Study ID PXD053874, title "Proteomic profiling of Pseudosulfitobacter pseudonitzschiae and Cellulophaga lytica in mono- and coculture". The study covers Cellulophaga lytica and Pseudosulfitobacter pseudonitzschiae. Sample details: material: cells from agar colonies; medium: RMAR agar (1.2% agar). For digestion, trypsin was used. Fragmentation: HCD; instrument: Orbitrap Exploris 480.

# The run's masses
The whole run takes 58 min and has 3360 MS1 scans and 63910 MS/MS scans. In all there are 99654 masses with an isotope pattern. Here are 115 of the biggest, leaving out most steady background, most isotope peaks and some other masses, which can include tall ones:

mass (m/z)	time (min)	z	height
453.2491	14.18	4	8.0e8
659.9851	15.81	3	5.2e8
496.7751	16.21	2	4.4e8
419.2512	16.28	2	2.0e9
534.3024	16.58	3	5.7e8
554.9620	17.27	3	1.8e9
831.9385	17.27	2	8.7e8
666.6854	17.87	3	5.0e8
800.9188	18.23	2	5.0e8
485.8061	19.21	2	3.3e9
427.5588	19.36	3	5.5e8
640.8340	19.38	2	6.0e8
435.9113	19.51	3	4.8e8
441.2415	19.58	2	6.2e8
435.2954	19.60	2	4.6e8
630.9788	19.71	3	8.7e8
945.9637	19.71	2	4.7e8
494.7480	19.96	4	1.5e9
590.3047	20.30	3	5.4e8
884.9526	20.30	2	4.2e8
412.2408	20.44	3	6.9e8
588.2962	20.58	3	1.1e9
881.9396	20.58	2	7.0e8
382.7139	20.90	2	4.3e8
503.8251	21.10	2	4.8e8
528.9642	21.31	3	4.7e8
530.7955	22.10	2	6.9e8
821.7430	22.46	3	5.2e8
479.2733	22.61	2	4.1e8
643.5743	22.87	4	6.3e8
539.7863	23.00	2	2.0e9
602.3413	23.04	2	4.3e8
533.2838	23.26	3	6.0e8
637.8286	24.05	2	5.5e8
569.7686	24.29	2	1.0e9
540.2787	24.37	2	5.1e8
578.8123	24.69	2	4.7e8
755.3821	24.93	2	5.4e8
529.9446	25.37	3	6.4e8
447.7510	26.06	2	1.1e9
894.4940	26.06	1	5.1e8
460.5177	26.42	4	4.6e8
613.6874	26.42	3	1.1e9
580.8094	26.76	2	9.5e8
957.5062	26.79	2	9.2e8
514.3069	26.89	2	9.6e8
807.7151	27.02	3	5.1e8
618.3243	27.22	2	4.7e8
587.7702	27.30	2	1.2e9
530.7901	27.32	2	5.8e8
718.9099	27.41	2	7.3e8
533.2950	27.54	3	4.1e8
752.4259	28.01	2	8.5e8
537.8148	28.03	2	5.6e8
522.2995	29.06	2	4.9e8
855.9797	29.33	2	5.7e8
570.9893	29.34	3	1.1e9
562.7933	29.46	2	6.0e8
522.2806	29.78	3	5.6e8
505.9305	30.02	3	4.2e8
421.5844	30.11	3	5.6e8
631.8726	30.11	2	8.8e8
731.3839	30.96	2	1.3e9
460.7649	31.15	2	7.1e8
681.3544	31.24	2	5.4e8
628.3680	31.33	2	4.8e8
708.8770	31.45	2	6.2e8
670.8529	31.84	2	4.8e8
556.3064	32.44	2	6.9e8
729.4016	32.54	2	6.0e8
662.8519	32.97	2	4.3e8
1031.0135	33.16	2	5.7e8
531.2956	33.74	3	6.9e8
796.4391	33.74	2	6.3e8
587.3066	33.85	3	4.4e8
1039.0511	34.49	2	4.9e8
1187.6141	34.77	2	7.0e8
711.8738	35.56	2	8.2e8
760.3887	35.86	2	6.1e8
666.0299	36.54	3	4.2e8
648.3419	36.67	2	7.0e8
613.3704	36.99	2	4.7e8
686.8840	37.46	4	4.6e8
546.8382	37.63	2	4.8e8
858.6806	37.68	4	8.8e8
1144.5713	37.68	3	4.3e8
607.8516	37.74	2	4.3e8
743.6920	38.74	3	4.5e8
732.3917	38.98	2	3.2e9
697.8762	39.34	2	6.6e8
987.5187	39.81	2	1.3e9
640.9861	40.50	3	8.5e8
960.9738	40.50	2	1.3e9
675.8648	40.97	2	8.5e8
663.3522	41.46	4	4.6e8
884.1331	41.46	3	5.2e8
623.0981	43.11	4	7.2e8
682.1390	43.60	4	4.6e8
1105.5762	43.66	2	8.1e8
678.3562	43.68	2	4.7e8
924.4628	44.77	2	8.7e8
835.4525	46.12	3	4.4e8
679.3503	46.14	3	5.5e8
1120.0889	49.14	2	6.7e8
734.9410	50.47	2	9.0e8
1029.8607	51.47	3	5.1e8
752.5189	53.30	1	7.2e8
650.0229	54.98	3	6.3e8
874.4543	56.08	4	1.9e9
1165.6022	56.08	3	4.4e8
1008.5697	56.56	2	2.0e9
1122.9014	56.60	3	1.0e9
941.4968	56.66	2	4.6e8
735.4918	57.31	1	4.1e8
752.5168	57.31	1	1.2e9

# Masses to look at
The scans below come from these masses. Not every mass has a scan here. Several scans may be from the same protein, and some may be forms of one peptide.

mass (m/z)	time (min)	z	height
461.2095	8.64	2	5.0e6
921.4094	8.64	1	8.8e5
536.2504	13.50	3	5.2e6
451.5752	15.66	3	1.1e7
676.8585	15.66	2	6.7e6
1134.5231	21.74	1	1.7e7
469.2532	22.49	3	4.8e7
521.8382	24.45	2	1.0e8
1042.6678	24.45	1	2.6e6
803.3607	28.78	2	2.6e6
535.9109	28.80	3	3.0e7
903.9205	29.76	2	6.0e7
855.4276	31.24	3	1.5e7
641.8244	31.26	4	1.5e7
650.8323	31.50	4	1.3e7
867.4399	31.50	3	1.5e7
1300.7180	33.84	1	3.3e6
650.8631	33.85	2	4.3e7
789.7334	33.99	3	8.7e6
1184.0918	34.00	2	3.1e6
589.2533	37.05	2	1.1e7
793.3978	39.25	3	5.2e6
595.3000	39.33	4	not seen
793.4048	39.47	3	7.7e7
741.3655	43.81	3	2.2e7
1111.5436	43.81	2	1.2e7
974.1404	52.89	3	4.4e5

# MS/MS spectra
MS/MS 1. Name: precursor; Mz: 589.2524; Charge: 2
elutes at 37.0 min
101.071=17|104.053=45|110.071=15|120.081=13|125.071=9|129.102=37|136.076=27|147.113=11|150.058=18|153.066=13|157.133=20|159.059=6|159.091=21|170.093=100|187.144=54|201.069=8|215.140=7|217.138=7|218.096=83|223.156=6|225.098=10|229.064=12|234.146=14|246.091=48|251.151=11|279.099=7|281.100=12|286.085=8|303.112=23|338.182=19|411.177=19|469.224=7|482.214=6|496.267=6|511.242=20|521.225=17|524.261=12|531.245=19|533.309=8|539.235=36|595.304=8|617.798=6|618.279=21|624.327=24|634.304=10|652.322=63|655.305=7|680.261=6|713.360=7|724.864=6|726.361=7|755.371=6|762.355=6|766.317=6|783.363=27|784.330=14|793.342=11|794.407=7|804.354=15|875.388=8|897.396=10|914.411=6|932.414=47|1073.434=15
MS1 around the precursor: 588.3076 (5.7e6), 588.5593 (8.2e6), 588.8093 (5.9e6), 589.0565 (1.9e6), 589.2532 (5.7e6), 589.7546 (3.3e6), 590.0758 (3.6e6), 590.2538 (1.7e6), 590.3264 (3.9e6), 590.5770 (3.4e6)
Identified fragments: y1 (150.058), y2 (281.100), y4 (531.245), y5 (618.279), y6 (804.354), y7 (875.388), y8 (932.414), b2 (246.091), b3 (303.112), b7 (784.330), b8 (897.396), y8-18 (914.411), b2-17 (229.064), b3-17 (286.085), b7-18 (766.317), a2 (218.096), int. SHI (338.182), int. WSH (411.177), int. SHIM (469.224), int. AWSH (482.214), int. WSHI (524.261), imm. M (104.053), imm. H (110.071), imm. W (159.091)
Top hit: NMGAWSHIMM, 99%

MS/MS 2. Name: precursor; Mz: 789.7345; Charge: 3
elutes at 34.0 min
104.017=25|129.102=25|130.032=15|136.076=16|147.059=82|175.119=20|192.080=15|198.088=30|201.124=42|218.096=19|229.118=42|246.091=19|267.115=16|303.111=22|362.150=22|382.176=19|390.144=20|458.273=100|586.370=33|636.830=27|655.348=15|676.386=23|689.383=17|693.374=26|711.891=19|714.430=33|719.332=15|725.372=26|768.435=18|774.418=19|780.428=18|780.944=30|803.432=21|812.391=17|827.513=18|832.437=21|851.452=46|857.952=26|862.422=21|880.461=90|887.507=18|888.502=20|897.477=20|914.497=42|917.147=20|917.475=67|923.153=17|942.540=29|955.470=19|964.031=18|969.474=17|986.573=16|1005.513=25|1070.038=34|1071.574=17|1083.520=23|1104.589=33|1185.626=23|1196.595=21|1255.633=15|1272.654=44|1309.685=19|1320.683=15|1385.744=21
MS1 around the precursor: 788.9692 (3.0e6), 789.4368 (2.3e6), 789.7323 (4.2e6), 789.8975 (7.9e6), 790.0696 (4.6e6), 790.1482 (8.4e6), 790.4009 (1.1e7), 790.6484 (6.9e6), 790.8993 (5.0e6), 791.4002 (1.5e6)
Identified fragments: y1 (175.119), y6 (719.332), y8 (969.474), y9 (1083.520), y10 (1196.595), y11 (1309.685), y11(2+) (655.348), y12(2+) (711.891), y13(2+) (768.435), y15(2+) (897.477), y17(2+) (1005.513), y18(2+) (1070.038), b2 (229.118), a2 (201.124)
Top hit: VEESEEEIILLNHLSEEQAR, 90%

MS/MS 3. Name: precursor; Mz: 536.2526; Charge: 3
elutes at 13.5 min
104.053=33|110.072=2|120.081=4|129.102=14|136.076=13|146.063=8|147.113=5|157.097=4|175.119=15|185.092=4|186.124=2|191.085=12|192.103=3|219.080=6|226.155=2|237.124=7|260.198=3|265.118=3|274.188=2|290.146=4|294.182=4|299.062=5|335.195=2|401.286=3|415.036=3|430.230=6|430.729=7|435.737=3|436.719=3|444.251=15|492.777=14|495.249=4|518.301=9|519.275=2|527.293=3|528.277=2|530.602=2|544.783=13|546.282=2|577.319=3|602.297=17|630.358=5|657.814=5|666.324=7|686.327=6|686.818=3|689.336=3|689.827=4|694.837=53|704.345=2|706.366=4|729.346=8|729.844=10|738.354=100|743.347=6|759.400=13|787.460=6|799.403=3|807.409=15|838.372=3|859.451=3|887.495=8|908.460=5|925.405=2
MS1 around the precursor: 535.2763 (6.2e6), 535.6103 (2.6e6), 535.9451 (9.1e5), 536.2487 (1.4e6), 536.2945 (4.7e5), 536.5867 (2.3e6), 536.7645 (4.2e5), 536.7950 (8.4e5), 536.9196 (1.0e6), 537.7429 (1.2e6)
Identified fragments: y1 (175.119), y4 (546.282), y6 (704.345), y7(2+) (430.729), y8(2+) (495.249), y9(2+) (544.783), y10(2+) (602.297), y11(2+) (666.324), y12(2+) (694.837), y13(2+) (738.354), b2 (219.080), y11-17(2+) (657.814), y13-18(2+) (729.346), y13-17(2+) (729.844), a2 (191.085), imm. M (104.053), imm. H (110.072), imm. F (120.081)
Top hit: MSGQDVERGTFSHR, 99%
Probably co-isolated: YTTEEITSK/2 at m/z 536.27, with y1 (147.113), b2 (265.118), y3 (335.195), y5 (577.319), y6 (706.366), y7 (807.409), y8 (908.460)

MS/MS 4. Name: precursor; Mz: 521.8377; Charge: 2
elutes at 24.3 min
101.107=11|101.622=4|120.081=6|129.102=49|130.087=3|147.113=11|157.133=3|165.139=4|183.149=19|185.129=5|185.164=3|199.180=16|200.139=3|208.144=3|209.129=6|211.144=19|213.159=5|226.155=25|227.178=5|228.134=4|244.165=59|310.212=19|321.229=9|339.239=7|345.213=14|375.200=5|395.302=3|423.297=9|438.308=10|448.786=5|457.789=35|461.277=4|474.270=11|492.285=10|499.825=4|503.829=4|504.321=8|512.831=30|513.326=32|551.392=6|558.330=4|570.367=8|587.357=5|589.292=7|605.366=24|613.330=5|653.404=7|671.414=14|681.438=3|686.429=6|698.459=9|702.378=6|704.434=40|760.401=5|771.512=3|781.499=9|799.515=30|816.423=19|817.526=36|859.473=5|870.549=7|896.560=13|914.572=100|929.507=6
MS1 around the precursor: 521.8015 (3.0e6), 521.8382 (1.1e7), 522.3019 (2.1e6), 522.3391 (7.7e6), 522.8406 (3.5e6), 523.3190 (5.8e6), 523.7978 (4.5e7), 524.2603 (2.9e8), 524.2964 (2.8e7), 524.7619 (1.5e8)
Identified fragments: y1 (147.113), y2 (244.165), y3 (345.213), y4 (492.285), y5 (605.366), y6 (704.434), y7 (817.526), y8 (914.572), y8(2+) (457.789), b2 (226.155), b3 (339.239), b4 (438.308), b5 (551.392), b6 (698.459), b7 (799.515), b8 (896.560), b8(2+) (448.786), y1-18 (129.102), y1-17 (130.087), y4-18 (474.270), y5-18 (587.357), y6-18 (686.429), b2-18 (208.144), b2-17 (209.129), b3-18 (321.229), b4-17(2+) (211.144), b6-17 (681.438), b7-18 (781.499), a1 (101.107), a7 (771.512), parent-18(2+) (512.831), parent-17(2+) (513.326), int. LV-28 (185.164), int. LV (213.159), int. PLV (310.212), int. PLVI (423.297), int. VIFT (461.277), int. PLVIF (570.367), int. PLVIFT (671.414), imm. F (120.081)
Top hit: KPLVIFTPK, 99%

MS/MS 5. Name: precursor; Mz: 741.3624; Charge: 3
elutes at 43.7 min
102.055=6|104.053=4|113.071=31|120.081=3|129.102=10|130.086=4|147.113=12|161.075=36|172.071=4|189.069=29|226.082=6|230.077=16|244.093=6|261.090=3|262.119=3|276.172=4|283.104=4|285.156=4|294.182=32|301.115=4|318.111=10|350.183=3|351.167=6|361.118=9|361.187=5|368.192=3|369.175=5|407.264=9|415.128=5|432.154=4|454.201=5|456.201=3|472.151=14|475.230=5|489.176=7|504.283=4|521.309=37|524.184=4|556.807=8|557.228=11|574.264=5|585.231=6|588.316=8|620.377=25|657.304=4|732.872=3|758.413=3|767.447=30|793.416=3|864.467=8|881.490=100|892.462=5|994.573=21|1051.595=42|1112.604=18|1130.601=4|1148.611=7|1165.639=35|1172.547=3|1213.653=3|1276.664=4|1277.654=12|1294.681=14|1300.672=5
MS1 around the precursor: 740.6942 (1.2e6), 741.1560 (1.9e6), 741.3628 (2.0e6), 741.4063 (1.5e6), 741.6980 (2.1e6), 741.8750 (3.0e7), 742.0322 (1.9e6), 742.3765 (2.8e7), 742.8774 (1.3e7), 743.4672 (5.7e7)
Identified fragments: y9 (1112.604), y9(2+) (556.807), y10 (1213.653), y14(2+) (793.416), b2 (230.077), b3 (361.118), b4 (524.184), imm. M (104.053), imm. F (120.081)
Top hit: DNMYIADVSTPAQMFHILR, 90%
Probably co-isolated: GMENGINFVNIFK/2 at m/z 741.88, with y1 (147.113), b2 (189.069), y2 (294.182), b3 (318.111), y3 (407.264), b4 (432.154), b5 (489.176), y4 (521.309), y5 (620.377), y6 (767.447), y7 (881.490), y8 (994.573), y9 (1051.595), y10 (1165.639), y11 (1294.681)

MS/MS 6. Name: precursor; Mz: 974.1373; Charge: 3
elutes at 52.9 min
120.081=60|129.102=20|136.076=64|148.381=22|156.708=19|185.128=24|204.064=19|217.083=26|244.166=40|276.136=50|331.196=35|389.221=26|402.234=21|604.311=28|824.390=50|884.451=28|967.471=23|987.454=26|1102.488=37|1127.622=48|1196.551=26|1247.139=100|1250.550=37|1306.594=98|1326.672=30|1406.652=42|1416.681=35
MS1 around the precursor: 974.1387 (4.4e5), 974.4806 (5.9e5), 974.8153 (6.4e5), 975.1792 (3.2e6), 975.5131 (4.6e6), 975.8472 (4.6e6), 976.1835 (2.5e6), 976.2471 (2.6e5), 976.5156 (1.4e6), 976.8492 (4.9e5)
Identified fragments: y2 (244.166), y3 (331.196), y4 (402.234), y6 (604.311), y8 (824.390), y9 (987.454), y10 (1102.488), y12 (1306.594), b2 (276.136), b3 (389.221), y1-18 (129.102), int. SE (217.083), imm. F (120.081), imm. Y (136.076)
Top hit: FQIYNSLLSEYGVVGFDYGYAMASPK at M+1, 75%; else FQIYN(deam)SLLSEYGVVGFDYGYAMASPK, 10%

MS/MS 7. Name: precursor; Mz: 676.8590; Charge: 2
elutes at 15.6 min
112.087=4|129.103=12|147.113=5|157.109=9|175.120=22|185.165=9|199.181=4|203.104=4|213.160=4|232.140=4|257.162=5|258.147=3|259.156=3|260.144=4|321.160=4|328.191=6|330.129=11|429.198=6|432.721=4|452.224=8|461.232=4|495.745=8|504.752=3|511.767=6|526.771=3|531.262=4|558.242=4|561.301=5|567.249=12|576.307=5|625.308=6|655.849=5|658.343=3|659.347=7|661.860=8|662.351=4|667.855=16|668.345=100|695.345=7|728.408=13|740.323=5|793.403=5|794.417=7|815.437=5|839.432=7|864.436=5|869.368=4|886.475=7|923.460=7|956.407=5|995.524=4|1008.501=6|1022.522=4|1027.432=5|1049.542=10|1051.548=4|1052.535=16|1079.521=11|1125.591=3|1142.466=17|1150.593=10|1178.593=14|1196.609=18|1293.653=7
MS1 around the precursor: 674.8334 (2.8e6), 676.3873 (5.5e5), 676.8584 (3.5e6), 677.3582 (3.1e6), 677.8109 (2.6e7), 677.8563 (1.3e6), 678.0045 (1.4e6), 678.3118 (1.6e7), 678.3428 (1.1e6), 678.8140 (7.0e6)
Identified fragments: y1 (175.120), y8 (728.408), y9 (815.437), y10 (886.475), y11 (1049.542), y12 (1196.609), b5 (625.308), b7 (793.403), b8 (864.436), b8(2+) (432.721), b9(2+) (461.232), b10 (1008.501), b10(2+) (504.752), b11 (1079.521), b12 (1178.593), y1-18 (157.109), y2-17 (257.162), b9-18(2+) (452.224), b10-18(2+) (495.745), b11-18(2+) (531.262), parent-18(2+) (667.855), parent-17(2+) (668.345), int. SAV (258.147), imm. R-17 (112.087)
Top hit: RFYASPAAGSAVR, 99%

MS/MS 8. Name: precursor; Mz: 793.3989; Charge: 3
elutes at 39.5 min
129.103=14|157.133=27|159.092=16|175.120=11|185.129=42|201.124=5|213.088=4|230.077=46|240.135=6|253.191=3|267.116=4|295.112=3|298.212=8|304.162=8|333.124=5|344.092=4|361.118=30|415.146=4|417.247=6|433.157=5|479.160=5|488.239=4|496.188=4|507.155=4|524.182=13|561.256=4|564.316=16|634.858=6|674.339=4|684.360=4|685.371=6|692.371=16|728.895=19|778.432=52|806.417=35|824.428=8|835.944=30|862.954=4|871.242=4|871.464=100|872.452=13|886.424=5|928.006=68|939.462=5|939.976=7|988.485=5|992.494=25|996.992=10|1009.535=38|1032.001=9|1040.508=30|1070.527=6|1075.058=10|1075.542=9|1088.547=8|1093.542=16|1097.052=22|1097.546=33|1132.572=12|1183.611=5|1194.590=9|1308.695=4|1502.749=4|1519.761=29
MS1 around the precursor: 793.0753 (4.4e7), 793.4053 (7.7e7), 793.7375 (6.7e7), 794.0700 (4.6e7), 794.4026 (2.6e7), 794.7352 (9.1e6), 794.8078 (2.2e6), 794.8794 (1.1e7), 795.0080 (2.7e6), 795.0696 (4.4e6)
Against scan 5, the neutral mass is about 156.11 Da heavier. Recurring here: scan 5's b2, b3 and b4. Moved by the same mass, divided by the ion's charge: scan 5's y9(2+) to 634.858 (y10(2+) here), y14(2+) to 871.464 (y15(2+) here).
Identified fragments: y1 (175.120), y10(2+) (634.858), y12(2+) (728.895), y13(2+) (778.432), y14(2+) (835.944), y15(2+) (871.464), y16(2+) (928.006), y17(2+) (1009.535), y18(2+) (1075.058), b2 (230.077), b3 (361.118), b4 (524.182), y15-17(2+) (862.954), b3-17 (344.092), b4-17 (507.155), a3 (333.124), a4 (496.188), int. IA-28 (157.133), int. IA (185.129), int. MY-28 (267.116), int. MY (295.112)
Top hit: DNMYIADVSTPAQMFHILRR, 99%

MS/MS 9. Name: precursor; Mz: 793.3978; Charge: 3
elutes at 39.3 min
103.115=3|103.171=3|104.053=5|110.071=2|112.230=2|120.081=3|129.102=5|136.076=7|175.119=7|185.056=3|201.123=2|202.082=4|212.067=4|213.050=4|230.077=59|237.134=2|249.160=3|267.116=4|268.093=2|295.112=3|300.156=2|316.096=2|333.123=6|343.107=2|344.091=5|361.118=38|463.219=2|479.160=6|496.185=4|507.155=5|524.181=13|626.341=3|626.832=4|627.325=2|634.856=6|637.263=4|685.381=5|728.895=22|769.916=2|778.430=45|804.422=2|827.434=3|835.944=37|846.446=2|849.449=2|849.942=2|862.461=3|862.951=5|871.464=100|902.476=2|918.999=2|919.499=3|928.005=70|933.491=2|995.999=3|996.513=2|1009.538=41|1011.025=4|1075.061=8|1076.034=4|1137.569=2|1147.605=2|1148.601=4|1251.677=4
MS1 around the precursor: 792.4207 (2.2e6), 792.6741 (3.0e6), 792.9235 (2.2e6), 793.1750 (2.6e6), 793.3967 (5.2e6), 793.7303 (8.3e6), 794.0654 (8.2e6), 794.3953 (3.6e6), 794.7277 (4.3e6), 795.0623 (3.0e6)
The same precursor as scan 8 and at about the same time. Recurring here: that scan's y10(2+), y12(2+), y13(2+), y14(2+), y15(2+), y16(2+), y17(2+) and y18(2+).
Identified fragments: y1 (175.119), y10(2+) (634.856), y11(2+) (685.381), y12(2+) (728.895), y13(2+) (778.430), y14(2+) (835.944), y15(2+) (871.464), y16(2+) (928.005), y17(2+) (1009.538), y18(2+) (1075.061), b2 (230.077), b3 (361.118), b4 (524.181), b5 (637.263), y10-17 (1251.677), y10-17(2+) (626.341), y13-17(2+) (769.916), y14-17(2+) (827.434), y15-18(2+) (862.461), y15-17(2+) (862.951), y16-18(2+) (918.999), y16-17(2+) (919.499), b2-18 (212.067), b2-17 (213.050), b3-18 (343.107), b3-17 (344.091), b4-17 (507.155), a2 (202.082), a3 (333.123), a4 (496.185), int. MY-28 (267.116), int. MY (295.112), int. IAD (300.156), int. YIAD (463.219), imm. M (104.053), imm. H (110.071), imm. F (120.081), imm. Y (136.076)
Top hit: DNMYIADVSTPAQMFHILRR, 99%

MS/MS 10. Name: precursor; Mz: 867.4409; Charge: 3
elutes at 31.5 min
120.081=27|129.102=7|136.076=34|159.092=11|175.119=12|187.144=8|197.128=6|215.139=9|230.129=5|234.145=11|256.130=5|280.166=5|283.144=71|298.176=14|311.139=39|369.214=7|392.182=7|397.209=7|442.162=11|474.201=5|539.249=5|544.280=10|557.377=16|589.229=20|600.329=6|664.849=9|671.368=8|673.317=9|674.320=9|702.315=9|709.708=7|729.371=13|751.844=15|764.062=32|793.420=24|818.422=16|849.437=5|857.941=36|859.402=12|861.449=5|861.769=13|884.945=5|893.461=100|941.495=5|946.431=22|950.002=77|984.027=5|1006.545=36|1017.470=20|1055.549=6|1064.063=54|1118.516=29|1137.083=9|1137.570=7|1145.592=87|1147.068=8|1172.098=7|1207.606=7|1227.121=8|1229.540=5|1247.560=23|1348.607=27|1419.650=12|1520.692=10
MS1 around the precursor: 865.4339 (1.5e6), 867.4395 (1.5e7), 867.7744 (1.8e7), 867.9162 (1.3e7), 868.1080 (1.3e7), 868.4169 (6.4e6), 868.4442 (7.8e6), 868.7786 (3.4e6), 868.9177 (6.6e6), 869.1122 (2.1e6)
Identified fragments: y1 (175.119), y5 (557.377), y10(2+) (600.329), y11(2+) (664.849), y12(2+) (729.371), y13(2+) (793.420), y14(2+) (857.941), y15(2+) (893.461), y16(2+) (950.002), y17(2+) (1006.545), y18(2+) (1064.063), y18(3+) (709.708), y19(2+) (1145.592), y19(3+) (764.062), y20(2+) (1227.121), y20(3+) (818.422), b2 (311.139), b3 (474.201), b4 (589.229), b5 (702.315), y15-17(2+) (884.945), y16-17(2+) (941.495), y18-17(2+) (1055.549), y19-17(2+) (1137.083), a2 (283.144), a5 (674.320), parent-17(3+) (861.769), int. YDL (392.182), int. YYD (442.162), imm. F (120.081), imm. Y (136.076)
Top hit: FYYDLLAEKEEQNREDVALVR, 99%
Probably co-isolated: LTTATETASWEFYSK/2 at m/z 867.92, with b2 (215.139), y2 (234.145), y3 (397.209), y4 (544.280), y5 (673.317), y6 (859.402), y7 (946.431), y8 (1017.470), y9 (1118.516), y10 (1247.560), y11 (1348.607), y12 (1419.650), y13 (1520.692)

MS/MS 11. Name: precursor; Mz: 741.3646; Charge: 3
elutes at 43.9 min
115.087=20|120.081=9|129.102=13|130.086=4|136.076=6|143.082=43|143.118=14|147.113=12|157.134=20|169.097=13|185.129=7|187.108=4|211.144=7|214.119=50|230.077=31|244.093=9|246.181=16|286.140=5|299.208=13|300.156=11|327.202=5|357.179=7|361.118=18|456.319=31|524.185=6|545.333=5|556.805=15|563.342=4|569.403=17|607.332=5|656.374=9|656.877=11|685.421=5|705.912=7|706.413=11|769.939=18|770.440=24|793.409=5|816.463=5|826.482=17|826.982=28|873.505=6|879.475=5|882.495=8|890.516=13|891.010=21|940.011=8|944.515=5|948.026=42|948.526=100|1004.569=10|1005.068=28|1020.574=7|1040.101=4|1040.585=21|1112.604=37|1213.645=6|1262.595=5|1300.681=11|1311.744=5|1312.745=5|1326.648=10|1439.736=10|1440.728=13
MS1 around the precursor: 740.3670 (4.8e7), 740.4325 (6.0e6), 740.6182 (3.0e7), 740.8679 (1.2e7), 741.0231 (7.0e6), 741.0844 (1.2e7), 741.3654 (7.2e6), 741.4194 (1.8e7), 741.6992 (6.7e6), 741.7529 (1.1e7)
Same precursor as scan 5 and at about the same time. Recurring here: scan 5's b2, b3, b4, y9, y9(2+), y10 and y14(2+).
Identified fragments: y5 (685.421), y6 (816.463), y7 (944.515), y9 (1112.604), y9(2+) (556.805), y10 (1213.645), y10(2+) (607.332), y11 (1300.681), y14(2+) (793.409), b2 (230.077), b3 (361.118), b4 (524.185), imm. F (120.081), imm. Y (136.076)
Top hit: DNMYIADVSTPAQMFHILR, 99%
Probably co-isolated: AAAIDQLQVWADRVDIPIVK/3 at m/z 741.08, with b2 (143.082), y1 (147.113), b3 (214.119), y2 (246.181), b4 (327.202), y4 (456.319), y5 (569.403), y11 (1311.744)

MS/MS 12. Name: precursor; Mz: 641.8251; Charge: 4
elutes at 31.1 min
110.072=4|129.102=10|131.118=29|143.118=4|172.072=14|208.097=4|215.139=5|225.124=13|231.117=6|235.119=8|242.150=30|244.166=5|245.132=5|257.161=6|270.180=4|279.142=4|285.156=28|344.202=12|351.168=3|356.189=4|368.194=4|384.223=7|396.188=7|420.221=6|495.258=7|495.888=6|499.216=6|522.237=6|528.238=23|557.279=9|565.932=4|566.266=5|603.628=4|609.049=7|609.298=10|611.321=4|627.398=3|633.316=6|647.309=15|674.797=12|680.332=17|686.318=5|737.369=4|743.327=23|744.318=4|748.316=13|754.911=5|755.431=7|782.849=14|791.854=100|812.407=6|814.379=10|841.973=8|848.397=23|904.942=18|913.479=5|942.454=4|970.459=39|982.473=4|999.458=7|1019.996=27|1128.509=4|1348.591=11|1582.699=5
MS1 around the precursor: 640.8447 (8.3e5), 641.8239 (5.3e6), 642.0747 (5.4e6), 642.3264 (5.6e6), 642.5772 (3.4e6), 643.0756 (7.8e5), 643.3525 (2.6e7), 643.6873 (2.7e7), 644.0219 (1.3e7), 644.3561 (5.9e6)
Identified fragments: y4 (420.221), y5 (557.279), y5(2+) (279.142), y6 (686.318), y8 (814.379), y10 (999.458), y11 (1128.509), y13 (1348.591), y13(2+) (674.797), y14(2+) (743.327), y14(3+) (495.888), y15 (1582.699), y15(2+) (791.854), y15(3+) (528.238), y16(2+) (848.397), y16(3+) (565.932), y17(2+) (904.942), y17(3+) (603.628), y18(2+) (970.459), y18(3+) (647.309), y19(2+) (1019.996), y19(3+) (680.332), b2 (242.150), b3 (356.189), y15-18(2+) (782.849), b2-17 (225.124), b4-17 (396.188), int. NG (172.072), int. VM (231.117), int. PH (235.119), int. ML (245.132), int. GLV (270.180), int. NGL (285.156), int. LVM (344.202), int. NGLV (384.223), imm. H (110.072), y16(3+) iso1 (566.266)
Top hit: LQNGLVMLLPHGYEGQGAEHSSAR, 99%

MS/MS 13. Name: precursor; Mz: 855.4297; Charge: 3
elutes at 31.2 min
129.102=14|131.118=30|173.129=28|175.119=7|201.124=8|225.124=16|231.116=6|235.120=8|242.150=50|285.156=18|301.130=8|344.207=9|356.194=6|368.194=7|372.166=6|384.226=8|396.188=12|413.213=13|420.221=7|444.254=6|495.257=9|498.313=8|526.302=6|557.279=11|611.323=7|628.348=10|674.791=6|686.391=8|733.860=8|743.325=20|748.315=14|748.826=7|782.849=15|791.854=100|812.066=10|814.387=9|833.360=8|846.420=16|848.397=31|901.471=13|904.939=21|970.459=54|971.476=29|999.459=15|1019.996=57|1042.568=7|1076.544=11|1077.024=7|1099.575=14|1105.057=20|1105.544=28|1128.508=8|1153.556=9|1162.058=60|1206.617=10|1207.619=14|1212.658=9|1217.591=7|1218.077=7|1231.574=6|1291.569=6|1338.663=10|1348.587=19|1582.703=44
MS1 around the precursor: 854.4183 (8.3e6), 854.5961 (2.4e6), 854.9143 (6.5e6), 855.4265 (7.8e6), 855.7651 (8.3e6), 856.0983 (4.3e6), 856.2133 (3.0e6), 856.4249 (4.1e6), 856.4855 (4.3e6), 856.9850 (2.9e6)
Same neutral mass as scan 12, in a different charge state and at about the same time. The peaks in common include that scan's y13(2+), y14(2+), y15, y15(2+), y16(2+), y17(2+), y18(2+) and y19(2+).
Identified fragments: y1 (175.119), y4 (420.221), y5 (557.279), y8 (814.387), y10 (999.459), y11 (1128.508), y12 (1291.569), y13 (1348.587), y13(2+) (674.791), y14(2+) (743.325), y15 (1582.703), y15(2+) (791.854), y16(2+) (848.397), y17(2+) (904.939), y18(2+) (970.459), y19(2+) (1019.996), y20(2+) (1076.544), y21(2+) (1105.057), y22(2+) (1162.058), b2 (242.150), b3 (356.194), b4 (413.213), b5 (526.302), y15-18(2+) (782.849), y22-17(2+) (1153.556), y23-17(2+) (1217.591), b2-17 (225.124), b4-17 (396.188), b12-18(2+) (628.348), int. VM (231.116), int. PH (235.120), int. NGL (285.156), int. NGLV (384.226)
Top hit: LQNGLVMLLPHGYEGQGAEHSSAR, 99%

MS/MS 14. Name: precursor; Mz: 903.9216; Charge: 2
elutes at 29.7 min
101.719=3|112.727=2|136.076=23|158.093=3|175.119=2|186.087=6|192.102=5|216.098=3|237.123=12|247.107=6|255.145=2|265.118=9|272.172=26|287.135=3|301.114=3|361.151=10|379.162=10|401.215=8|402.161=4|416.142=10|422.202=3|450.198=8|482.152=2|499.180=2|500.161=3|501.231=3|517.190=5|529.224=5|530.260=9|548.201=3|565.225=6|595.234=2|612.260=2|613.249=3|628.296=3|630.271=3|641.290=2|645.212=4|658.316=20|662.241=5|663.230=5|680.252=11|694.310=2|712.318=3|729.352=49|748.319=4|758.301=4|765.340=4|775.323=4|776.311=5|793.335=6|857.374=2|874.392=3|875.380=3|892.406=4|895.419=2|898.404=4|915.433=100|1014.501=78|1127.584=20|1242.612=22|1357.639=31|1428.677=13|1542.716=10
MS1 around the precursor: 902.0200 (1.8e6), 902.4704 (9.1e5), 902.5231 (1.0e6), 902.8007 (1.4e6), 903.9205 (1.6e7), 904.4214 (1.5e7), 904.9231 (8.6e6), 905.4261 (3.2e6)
Identified fragments: y1 (175.119), y2 (272.172), y3 (401.215), y4 (530.260), y5 (658.316), y6 (729.352), y7 (915.433), y8 (1014.501), y9 (1127.584), y10 (1242.612), y11 (1357.639), y12 (1428.677), y13 (1542.716), b2 (265.118), b3 (379.162), b4 (450.198), b5 (565.225), b6 (680.252), b7 (793.335), b8 (892.406), y1-17 (158.093), y2-17 (255.145), y5-17 (641.290), y7-17 (898.404), b2-18 (247.107), b3-18 (361.151), b5-17 (548.201), b6-18 (662.241), b6-17 (663.230), b7-18 (775.323), b7-17 (776.311), b8-18 (874.392), b8-17 (875.380), a2 (237.123), a4 (422.202), a7 (765.340), int. NA (186.087), int. TN (216.098), int. TNA (287.135), int. NAD (301.114), int. TNAD (402.161), int. NADD (416.142), imm. Y (136.076)
Top hit: YTNADDIVWAQEEPR, 99%

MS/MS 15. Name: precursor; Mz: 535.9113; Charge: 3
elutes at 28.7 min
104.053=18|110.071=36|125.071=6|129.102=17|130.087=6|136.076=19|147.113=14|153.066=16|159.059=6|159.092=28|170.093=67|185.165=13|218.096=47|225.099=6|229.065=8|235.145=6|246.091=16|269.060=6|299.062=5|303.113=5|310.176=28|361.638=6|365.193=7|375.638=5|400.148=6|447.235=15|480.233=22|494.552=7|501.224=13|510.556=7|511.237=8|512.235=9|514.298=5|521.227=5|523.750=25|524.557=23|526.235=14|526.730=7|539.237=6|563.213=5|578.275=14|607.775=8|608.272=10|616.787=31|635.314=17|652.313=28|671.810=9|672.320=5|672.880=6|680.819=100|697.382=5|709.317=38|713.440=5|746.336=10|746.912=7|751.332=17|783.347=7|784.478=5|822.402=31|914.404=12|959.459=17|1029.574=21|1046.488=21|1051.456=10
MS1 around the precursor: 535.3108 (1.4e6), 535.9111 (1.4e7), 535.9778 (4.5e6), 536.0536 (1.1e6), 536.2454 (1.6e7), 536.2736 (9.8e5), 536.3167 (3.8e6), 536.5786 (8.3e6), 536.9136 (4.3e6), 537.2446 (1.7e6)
Compared with scan 1, the neutral mass is about 428.22 Da heavier. The peaks in common include that scan's b2 and b3. Moved by the same mass: that scan's y1 to 578.275 (y4 here), y2 to 709.317 (y5 here), y4 to 959.459 (y7 here), y5 to 1046.488 (y8 here).
Identified fragments: y1 (147.113), y2 (310.176), y3 (447.235), y4 (578.275), y5 (709.317), y6 (822.402), y7 (959.459), y7(2+) (480.233), y8 (1046.488), y8(2+) (523.750), y9(2+) (616.787), y10(2+) (652.313), y11(2+) (680.819), y12(2+) (746.336), b2 (246.091), b3 (303.113), y1-18 (129.102), y1-17 (130.087), y9-17(2+) (608.272), y11-18(2+) (671.810), b2-17 (229.065), a2 (218.096), int. SH (225.099), int. MMH (400.148), int. MMHY (563.213), imm. M (104.053), imm. H (110.071), imm. Y (136.076), imm. W (159.092)
Top hit: NMGAWSHIMMHYK, 99%

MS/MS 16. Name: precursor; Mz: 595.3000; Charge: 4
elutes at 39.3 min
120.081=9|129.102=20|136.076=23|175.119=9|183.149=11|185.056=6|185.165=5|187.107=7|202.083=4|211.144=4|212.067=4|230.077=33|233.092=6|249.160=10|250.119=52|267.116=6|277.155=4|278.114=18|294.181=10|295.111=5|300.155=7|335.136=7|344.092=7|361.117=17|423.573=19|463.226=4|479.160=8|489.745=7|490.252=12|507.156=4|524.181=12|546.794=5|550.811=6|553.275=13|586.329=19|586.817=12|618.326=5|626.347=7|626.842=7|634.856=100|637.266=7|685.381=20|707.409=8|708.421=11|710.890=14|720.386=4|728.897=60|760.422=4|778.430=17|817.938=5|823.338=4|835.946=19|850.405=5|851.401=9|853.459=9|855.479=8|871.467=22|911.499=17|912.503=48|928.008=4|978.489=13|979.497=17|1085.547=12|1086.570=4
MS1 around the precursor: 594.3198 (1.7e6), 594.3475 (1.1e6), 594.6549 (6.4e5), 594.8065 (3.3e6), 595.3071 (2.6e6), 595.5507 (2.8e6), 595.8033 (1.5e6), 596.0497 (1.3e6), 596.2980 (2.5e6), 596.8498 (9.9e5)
Same neutral mass as scan 9, in a different charge state and at about the same time. Recurring here: scan 9's y1, y10(2+), y11(2+), y12(2+), y13(2+), y14(2+), y15(2+) and y16(2+).
Identified fragments: y1 (175.119), y8(2+) (550.811), y9(2+) (586.329), y10(2+) (634.856), y10(3+) (423.573), y11(2+) (685.381), y12(2+) (728.897), y13(2+) (778.430), y14(2+) (835.946), y15(2+) (871.467), y16(2+) (928.008), b2 (230.077), b3 (361.117), b4 (524.181), b5 (637.266), b7 (823.338), y10-17(2+) (626.347), y12-17(2+) (720.386), b2-18 (212.067), b3-17 (344.092), b4-17 (507.156), a2 (202.083), int. VS (187.107), int. YI-28 (249.160), int. MY-28 (267.116), int. YI (277.155), int. MY (295.111), int. IAD (300.155), imm. F (120.081), imm. Y (136.076)
Top hit: DNMYIADVSTPAQMFHILRR, 99%

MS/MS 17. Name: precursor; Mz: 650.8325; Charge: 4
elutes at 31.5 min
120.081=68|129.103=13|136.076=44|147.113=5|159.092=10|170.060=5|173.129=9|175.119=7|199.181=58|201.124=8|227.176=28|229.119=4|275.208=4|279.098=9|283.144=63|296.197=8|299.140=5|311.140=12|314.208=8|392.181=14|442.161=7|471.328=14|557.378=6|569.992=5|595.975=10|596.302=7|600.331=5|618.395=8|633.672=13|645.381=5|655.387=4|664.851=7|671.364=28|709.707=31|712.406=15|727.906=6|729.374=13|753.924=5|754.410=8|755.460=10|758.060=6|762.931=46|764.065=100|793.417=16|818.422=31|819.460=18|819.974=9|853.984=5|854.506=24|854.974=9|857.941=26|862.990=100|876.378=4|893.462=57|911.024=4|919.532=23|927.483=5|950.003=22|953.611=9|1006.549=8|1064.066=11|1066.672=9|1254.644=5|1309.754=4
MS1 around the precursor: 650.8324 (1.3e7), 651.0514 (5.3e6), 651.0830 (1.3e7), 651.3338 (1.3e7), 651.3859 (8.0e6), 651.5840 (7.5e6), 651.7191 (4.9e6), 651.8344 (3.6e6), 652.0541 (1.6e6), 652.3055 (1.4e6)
Same neutral mass as scan 10, in a different charge state and at about the same time. Recurring here: that scan's y14(2+), y15(2+), y16(2+), y17(2+), y18(2+), y18(3+), y19(3+) and y20(3+).
Identified fragments: y1 (175.119), y5 (557.378), y10(2+) (600.331), y11(2+) (664.851), y12(2+) (729.374), y13(2+) (793.417), y14(2+) (857.941), y15(2+) (893.462), y15(3+) (595.975), y16(2+) (950.003), y16(3+) (633.672), y17(2+) (1006.549), y17(3+) (671.364), y18(2+) (1064.066), y18(3+) (709.707), y19(3+) (764.065), y20(3+) (818.422), b2 (311.140), y6-17 (655.387), a2 (283.144), int. LL-28 (199.181), int. DL-28 (201.124), int. LL (227.176), int. DL (229.119), int. YD (279.098), int. YDL (392.181), int. YYD (442.161), imm. F (120.081), imm. Y (136.076)
Top hit: FYYDLLAEKEEQNREDVALVR, 99%

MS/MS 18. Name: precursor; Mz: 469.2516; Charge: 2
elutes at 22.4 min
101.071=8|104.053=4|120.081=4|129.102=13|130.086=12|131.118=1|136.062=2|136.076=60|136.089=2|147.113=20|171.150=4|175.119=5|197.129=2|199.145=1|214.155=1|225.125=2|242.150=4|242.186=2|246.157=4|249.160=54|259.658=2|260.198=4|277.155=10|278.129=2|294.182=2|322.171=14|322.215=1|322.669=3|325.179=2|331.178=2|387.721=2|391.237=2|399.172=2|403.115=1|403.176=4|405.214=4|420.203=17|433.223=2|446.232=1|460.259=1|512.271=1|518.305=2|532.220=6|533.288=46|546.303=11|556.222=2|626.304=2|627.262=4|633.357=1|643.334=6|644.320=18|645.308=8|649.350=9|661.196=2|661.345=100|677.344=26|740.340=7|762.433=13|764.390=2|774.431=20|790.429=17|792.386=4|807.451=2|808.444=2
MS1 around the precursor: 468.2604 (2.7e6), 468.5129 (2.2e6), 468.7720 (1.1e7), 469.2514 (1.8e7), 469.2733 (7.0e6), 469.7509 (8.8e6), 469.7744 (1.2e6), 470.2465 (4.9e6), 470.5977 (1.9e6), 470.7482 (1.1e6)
Identified fragments: y1 (175.119), y2 (246.157), y3 (420.203), y4 (533.288), y5 (661.345), y5(2+) (331.178), y6 (774.431), y6(2+) (387.721), b2 (277.155), b3 (405.214), y3-17 (403.176), y5-17 (644.320), a2 (249.160), int. LQ-28 (214.155), int. LQ (242.150), imm. Q (101.071), imm. Y (136.076)
Top hit: YLQLC[+71.0371]AR, 90%
Probably co-isolated: FRELMLK/2 at m/z 468.77, with y1 (147.113), y2 (260.198), y3 (391.237), b3 (433.223), b4 (546.303), b5 (677.344), b6 (790.429)

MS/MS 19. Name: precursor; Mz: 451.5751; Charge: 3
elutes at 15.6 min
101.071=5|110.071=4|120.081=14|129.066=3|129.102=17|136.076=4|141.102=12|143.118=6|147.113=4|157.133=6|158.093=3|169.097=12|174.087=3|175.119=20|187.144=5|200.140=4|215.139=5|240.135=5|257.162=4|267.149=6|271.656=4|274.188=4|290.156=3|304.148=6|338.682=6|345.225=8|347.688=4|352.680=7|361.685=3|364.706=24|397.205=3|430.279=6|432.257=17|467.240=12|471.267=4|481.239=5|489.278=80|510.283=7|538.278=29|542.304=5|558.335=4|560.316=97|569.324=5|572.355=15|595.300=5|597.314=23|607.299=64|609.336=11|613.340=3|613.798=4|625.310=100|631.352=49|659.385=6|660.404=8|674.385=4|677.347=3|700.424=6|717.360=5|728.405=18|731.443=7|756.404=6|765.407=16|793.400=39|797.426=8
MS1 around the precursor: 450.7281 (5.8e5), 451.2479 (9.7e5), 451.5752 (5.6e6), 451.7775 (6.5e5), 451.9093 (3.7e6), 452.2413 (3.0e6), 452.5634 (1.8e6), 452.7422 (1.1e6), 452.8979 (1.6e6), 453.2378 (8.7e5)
Same neutral mass as scan 7, at another charge and at about the same time. The peaks in common include that scan's b5, b7, y1 and y8.
Identified fragments: y1 (175.119), y2 (274.188), y3 (345.225), y4 (432.257), y5 (489.278), y6 (560.316), y7 (631.352), y8 (728.405), y8(2+) (364.706), b3 (467.240), b4 (538.278), b5 (625.310), b6(2+) (361.685), b7 (793.400), b7(2+) (397.205), y1-17 (158.093), y2-17 (257.162), y5-18 (471.267), y6-18 (542.304), y6-18(2+) (271.656), y7-18 (613.340), y9-18 (797.426), b5-18 (607.299), b6-18(2+) (352.680), a4 (510.283), a5 (597.314), a7 (765.407), int. AG-28 (101.071), int. AG (129.066), int. PA-28 (141.102), int. PA (169.097), int. PAA (240.135), imm. F (120.081), imm. Y (136.076)
Top hit: RFYASPAAGSAVR, 99%

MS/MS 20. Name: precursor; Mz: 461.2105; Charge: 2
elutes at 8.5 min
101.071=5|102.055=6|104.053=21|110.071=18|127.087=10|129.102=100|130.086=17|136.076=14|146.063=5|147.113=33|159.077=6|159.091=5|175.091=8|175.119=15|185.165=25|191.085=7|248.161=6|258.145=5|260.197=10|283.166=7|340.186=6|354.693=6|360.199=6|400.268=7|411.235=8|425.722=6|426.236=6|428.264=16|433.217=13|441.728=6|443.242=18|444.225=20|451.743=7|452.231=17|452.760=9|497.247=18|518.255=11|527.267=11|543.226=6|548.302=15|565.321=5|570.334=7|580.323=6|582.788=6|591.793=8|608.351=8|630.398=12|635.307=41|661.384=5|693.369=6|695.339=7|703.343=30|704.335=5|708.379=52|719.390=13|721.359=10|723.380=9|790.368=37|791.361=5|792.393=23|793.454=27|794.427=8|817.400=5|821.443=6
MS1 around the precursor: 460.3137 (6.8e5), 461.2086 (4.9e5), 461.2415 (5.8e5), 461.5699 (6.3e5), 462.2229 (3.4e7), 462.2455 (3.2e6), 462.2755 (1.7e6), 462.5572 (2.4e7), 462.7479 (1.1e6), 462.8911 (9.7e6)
Identified fragments: y1 (175.119), y4 (518.255), y6 (703.343), y7 (790.368), a2 (191.085), imm. Q (101.071), imm. E (102.055), imm. M (104.053)
Top hit: MSGQDVER, 90%

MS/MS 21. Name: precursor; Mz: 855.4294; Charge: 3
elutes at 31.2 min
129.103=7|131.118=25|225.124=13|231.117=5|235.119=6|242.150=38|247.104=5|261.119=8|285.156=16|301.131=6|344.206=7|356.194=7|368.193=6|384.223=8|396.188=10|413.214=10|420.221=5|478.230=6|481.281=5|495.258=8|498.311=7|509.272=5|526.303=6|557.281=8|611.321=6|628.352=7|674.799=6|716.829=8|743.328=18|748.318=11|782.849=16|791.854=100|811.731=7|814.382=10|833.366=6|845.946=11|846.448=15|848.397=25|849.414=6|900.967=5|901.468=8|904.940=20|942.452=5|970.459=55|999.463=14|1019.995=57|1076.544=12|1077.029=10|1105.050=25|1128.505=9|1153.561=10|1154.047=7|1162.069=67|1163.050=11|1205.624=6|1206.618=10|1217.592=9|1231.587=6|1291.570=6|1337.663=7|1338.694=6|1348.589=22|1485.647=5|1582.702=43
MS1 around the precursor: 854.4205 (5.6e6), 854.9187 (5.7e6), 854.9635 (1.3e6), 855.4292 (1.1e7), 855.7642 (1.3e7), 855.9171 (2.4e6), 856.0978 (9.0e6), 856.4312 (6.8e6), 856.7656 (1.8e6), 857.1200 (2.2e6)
The same precursor as scan 13 and at about the same time. The peaks in common include that scan's y15(2+), y16(2+), y17(2+), y18(2+), y19(2+), y20(2+), y21(2+) and y22(2+).
Identified fragments: y4 (420.221), y5 (557.281), y8 (814.382), y10 (999.463), y11 (1128.505), y12 (1291.570), y13 (1348.589), y13(2+) (674.799), y14 (1485.647), y14(2+) (743.328), y15 (1582.702), y15(2+) (791.854), y16(2+) (848.397), y17(2+) (904.940), y18(2+) (970.459), y19(2+) (1019.995), y20(2+) (1076.544), y21(2+) (1105.050), y22(2+) (1162.069), b2 (242.150), b3 (356.194), b4 (413.214), b5 (526.303), y15-18(2+) (782.849), y22-17(2+) (1153.561), y23-17(2+) (1217.592), b2-17 (225.124), b4-17 (396.188), b5-17 (509.272), b12-18(2+) (628.352), int. VM (231.117), int. PH (235.119), int. NGL (285.156), int. NGLV (384.223)
Top hit: LQNGLVMLLPHGYEGQGAEHSSAR, 99%

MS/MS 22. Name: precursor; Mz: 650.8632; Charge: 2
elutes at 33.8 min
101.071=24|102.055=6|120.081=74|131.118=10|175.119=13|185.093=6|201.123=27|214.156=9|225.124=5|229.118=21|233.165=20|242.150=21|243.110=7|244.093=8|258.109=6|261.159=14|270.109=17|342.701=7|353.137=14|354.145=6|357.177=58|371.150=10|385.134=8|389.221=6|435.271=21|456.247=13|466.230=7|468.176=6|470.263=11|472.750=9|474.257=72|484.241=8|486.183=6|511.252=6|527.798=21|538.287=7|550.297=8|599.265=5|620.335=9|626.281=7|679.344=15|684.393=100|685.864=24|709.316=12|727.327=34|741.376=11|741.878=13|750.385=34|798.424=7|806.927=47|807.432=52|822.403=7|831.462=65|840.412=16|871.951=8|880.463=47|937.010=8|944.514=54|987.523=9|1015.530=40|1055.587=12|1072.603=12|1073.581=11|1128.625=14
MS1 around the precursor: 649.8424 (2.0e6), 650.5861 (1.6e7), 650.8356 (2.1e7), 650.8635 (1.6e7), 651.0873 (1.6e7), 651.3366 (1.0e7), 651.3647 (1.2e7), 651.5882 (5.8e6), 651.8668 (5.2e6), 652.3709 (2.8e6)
Identified fragments: y4 (474.257), y6 (684.393), y6(2+) (342.701), y7 (831.462), y9 (1072.603), b2 (229.118), b3 (357.177), b4 (470.263), y4-18 (456.247), y9-17 (1055.587), y9-18(2+) (527.798), a2 (201.123), int. QLF (389.221), int. PLPTE (538.287), imm. Q (101.071), imm. E (102.055), imm. F (120.081)
Top hit: VEQLFPLPTEK, 99%
Probably co-isolated: IQDPGDTIFLENQLAHKEDFIR/4 at m/z 650.58, with y1 (175.119), b2 (242.150), y3 (435.271), b5 (511.252), y4 (550.297), b6 (626.281), y5 (679.344), b7 (727.327), y6 (807.432), b8 (840.412), y8 (1015.530), y9 (1128.625)

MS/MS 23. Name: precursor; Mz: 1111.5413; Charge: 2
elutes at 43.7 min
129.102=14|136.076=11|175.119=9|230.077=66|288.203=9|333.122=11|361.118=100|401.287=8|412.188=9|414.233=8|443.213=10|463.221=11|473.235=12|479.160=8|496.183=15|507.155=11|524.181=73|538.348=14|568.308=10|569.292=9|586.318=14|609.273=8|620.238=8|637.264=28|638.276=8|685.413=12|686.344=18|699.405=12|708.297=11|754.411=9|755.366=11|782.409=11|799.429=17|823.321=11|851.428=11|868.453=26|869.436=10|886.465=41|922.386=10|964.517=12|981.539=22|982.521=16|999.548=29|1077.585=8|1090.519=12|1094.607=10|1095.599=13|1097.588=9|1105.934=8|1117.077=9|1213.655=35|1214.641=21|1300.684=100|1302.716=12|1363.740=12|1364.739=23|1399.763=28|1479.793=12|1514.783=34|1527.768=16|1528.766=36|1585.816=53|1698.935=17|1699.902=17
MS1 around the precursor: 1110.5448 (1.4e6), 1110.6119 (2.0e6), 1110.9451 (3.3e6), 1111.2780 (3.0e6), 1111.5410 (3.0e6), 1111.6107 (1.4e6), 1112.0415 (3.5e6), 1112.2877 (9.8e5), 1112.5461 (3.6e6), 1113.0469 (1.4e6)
The same neutral mass as scan 5, in a different charge state and at about the same time. The peaks in common include that scan's b2, b3, b4 and y10.
Identified fragments: y1 (175.119), y2 (288.203), y3 (401.287), y4 (538.348), y5 (685.413), y10 (1213.655), y11 (1300.684), y12 (1399.763), y13 (1514.783), y14 (1585.816), b2 (230.077), b3 (361.118), b4 (524.181), b5 (637.264), b6 (708.297), y6-17 (799.429), b4-17 (507.155), b5-17 (620.238), a3 (333.122), a4 (496.183), a5 (609.273), int. YIAD (463.221), imm. Y (136.076)
Top hit: DNMYIADVSTPAQMFHILR, 99%

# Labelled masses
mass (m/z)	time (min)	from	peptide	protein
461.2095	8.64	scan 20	MSGQDVER	oxoglutarate dehydrogenase (succinyl-transferring) (F0RC09)
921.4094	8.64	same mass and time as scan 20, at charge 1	MSGQDVER	oxoglutarate dehydrogenase (succinyl-transferring) (F0RC09)
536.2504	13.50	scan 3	MSGQDVERGTFSHR	oxoglutarate dehydrogenase (succinyl-transferring) (F0RC09)
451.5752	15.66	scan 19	RFYASPAAGSAVR	oxoglutarate dehydrogenase (succinyl-transferring) (F0RC09)
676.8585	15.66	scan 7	RFYASPAAGSAVR	oxoglutarate dehydrogenase (succinyl-transferring) (F0RC09)
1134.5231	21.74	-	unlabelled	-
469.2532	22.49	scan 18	YLQLC[+71.0371]AR	oxoglutarate dehydrogenase (succinyl-transferring) (F0RC09)
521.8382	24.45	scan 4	KPLVIFTPK	oxoglutarate dehydrogenase (succinyl-transferring) (F0RC09)
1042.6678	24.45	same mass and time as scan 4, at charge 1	KPLVIFTPK	oxoglutarate dehydrogenase (succinyl-transferring) (F0RC09)
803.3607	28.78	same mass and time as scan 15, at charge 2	NMGAWSHIMMHYK	oxoglutarate dehydrogenase (succinyl-transferring) (F0RC09)
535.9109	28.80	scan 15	NMGAWSHIMMHYK	oxoglutarate dehydrogenase (succinyl-transferring) (F0RC09)
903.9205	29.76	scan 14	YTNADDIVWAQEEPR	oxoglutarate dehydrogenase (succinyl-transferring) (F0RC09)
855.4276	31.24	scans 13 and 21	LQNGLVMLLPHGYEGQGAEHSSAR	oxoglutarate dehydrogenase (succinyl-transferring) (F0RC09)
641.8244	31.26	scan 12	LQNGLVMLLPHGYEGQGAEHSSAR	oxoglutarate dehydrogenase (succinyl-transferring) (F0RC09)
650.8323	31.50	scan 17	FYYDLLAEKEEQNREDVALVR	oxoglutarate dehydrogenase (succinyl-transferring) (F0RC09)
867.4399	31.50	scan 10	FYYDLLAEKEEQNREDVALVR	oxoglutarate dehydrogenase (succinyl-transferring) (F0RC09)
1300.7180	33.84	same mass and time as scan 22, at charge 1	VEQLFPLPTEK	oxoglutarate dehydrogenase (succinyl-transferring) (F0RC09)
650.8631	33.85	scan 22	VEQLFPLPTEK	oxoglutarate dehydrogenase (succinyl-transferring) (F0RC09)
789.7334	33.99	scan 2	VEESEEEIILLNHLSEEQAR	oxoglutarate dehydrogenase (succinyl-transferring) (F0RC09)
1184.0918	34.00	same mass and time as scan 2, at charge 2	VEESEEEIILLNHLSEEQAR	oxoglutarate dehydrogenase (succinyl-transferring) (F0RC09)
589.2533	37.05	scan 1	NMGAWSHIMM	oxoglutarate dehydrogenase (succinyl-transferring) (F0RC09)
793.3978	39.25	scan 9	DNMYIADVSTPAQMFHILRR	oxoglutarate dehydrogenase (succinyl-transferring) (F0RC09)
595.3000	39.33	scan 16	DNMYIADVSTPAQMFHILRR	oxoglutarate dehydrogenase (succinyl-transferring) (F0RC09)
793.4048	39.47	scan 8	DNMYIADVSTPAQMFHILRR	oxoglutarate dehydrogenase (succinyl-transferring) (F0RC09)
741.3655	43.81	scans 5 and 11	DNMYIADVSTPAQMFHILR	oxoglutarate dehydrogenase (succinyl-transferring) (F0RC09)
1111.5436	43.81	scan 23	DNMYIADVSTPAQMFHILR	oxoglutarate dehydrogenase (succinyl-transferring) (F0RC09)
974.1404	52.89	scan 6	FQIYNSLLSEYGVVGFDYGYAMASPK at M+1 (uncertain)	oxoglutarate dehydrogenase (succinyl-transferring) (F0RC09)

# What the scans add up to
- Scans 1, 2, 3, 4, 5, 6, 7, 8, 9, 10, 11, 12, 13, 14, 15, 16, 17, 18, 19, 20, 21, 22 and 23: 15 peptides of oxoglutarate dehydrogenase (succinyl-transferring) (Celly_1820, F0RC09). These scans cover residues 600-613, 619-664, 697-720, 724-750, 758-766, 810-841, 849-876 and 887-899 of its 922 residues.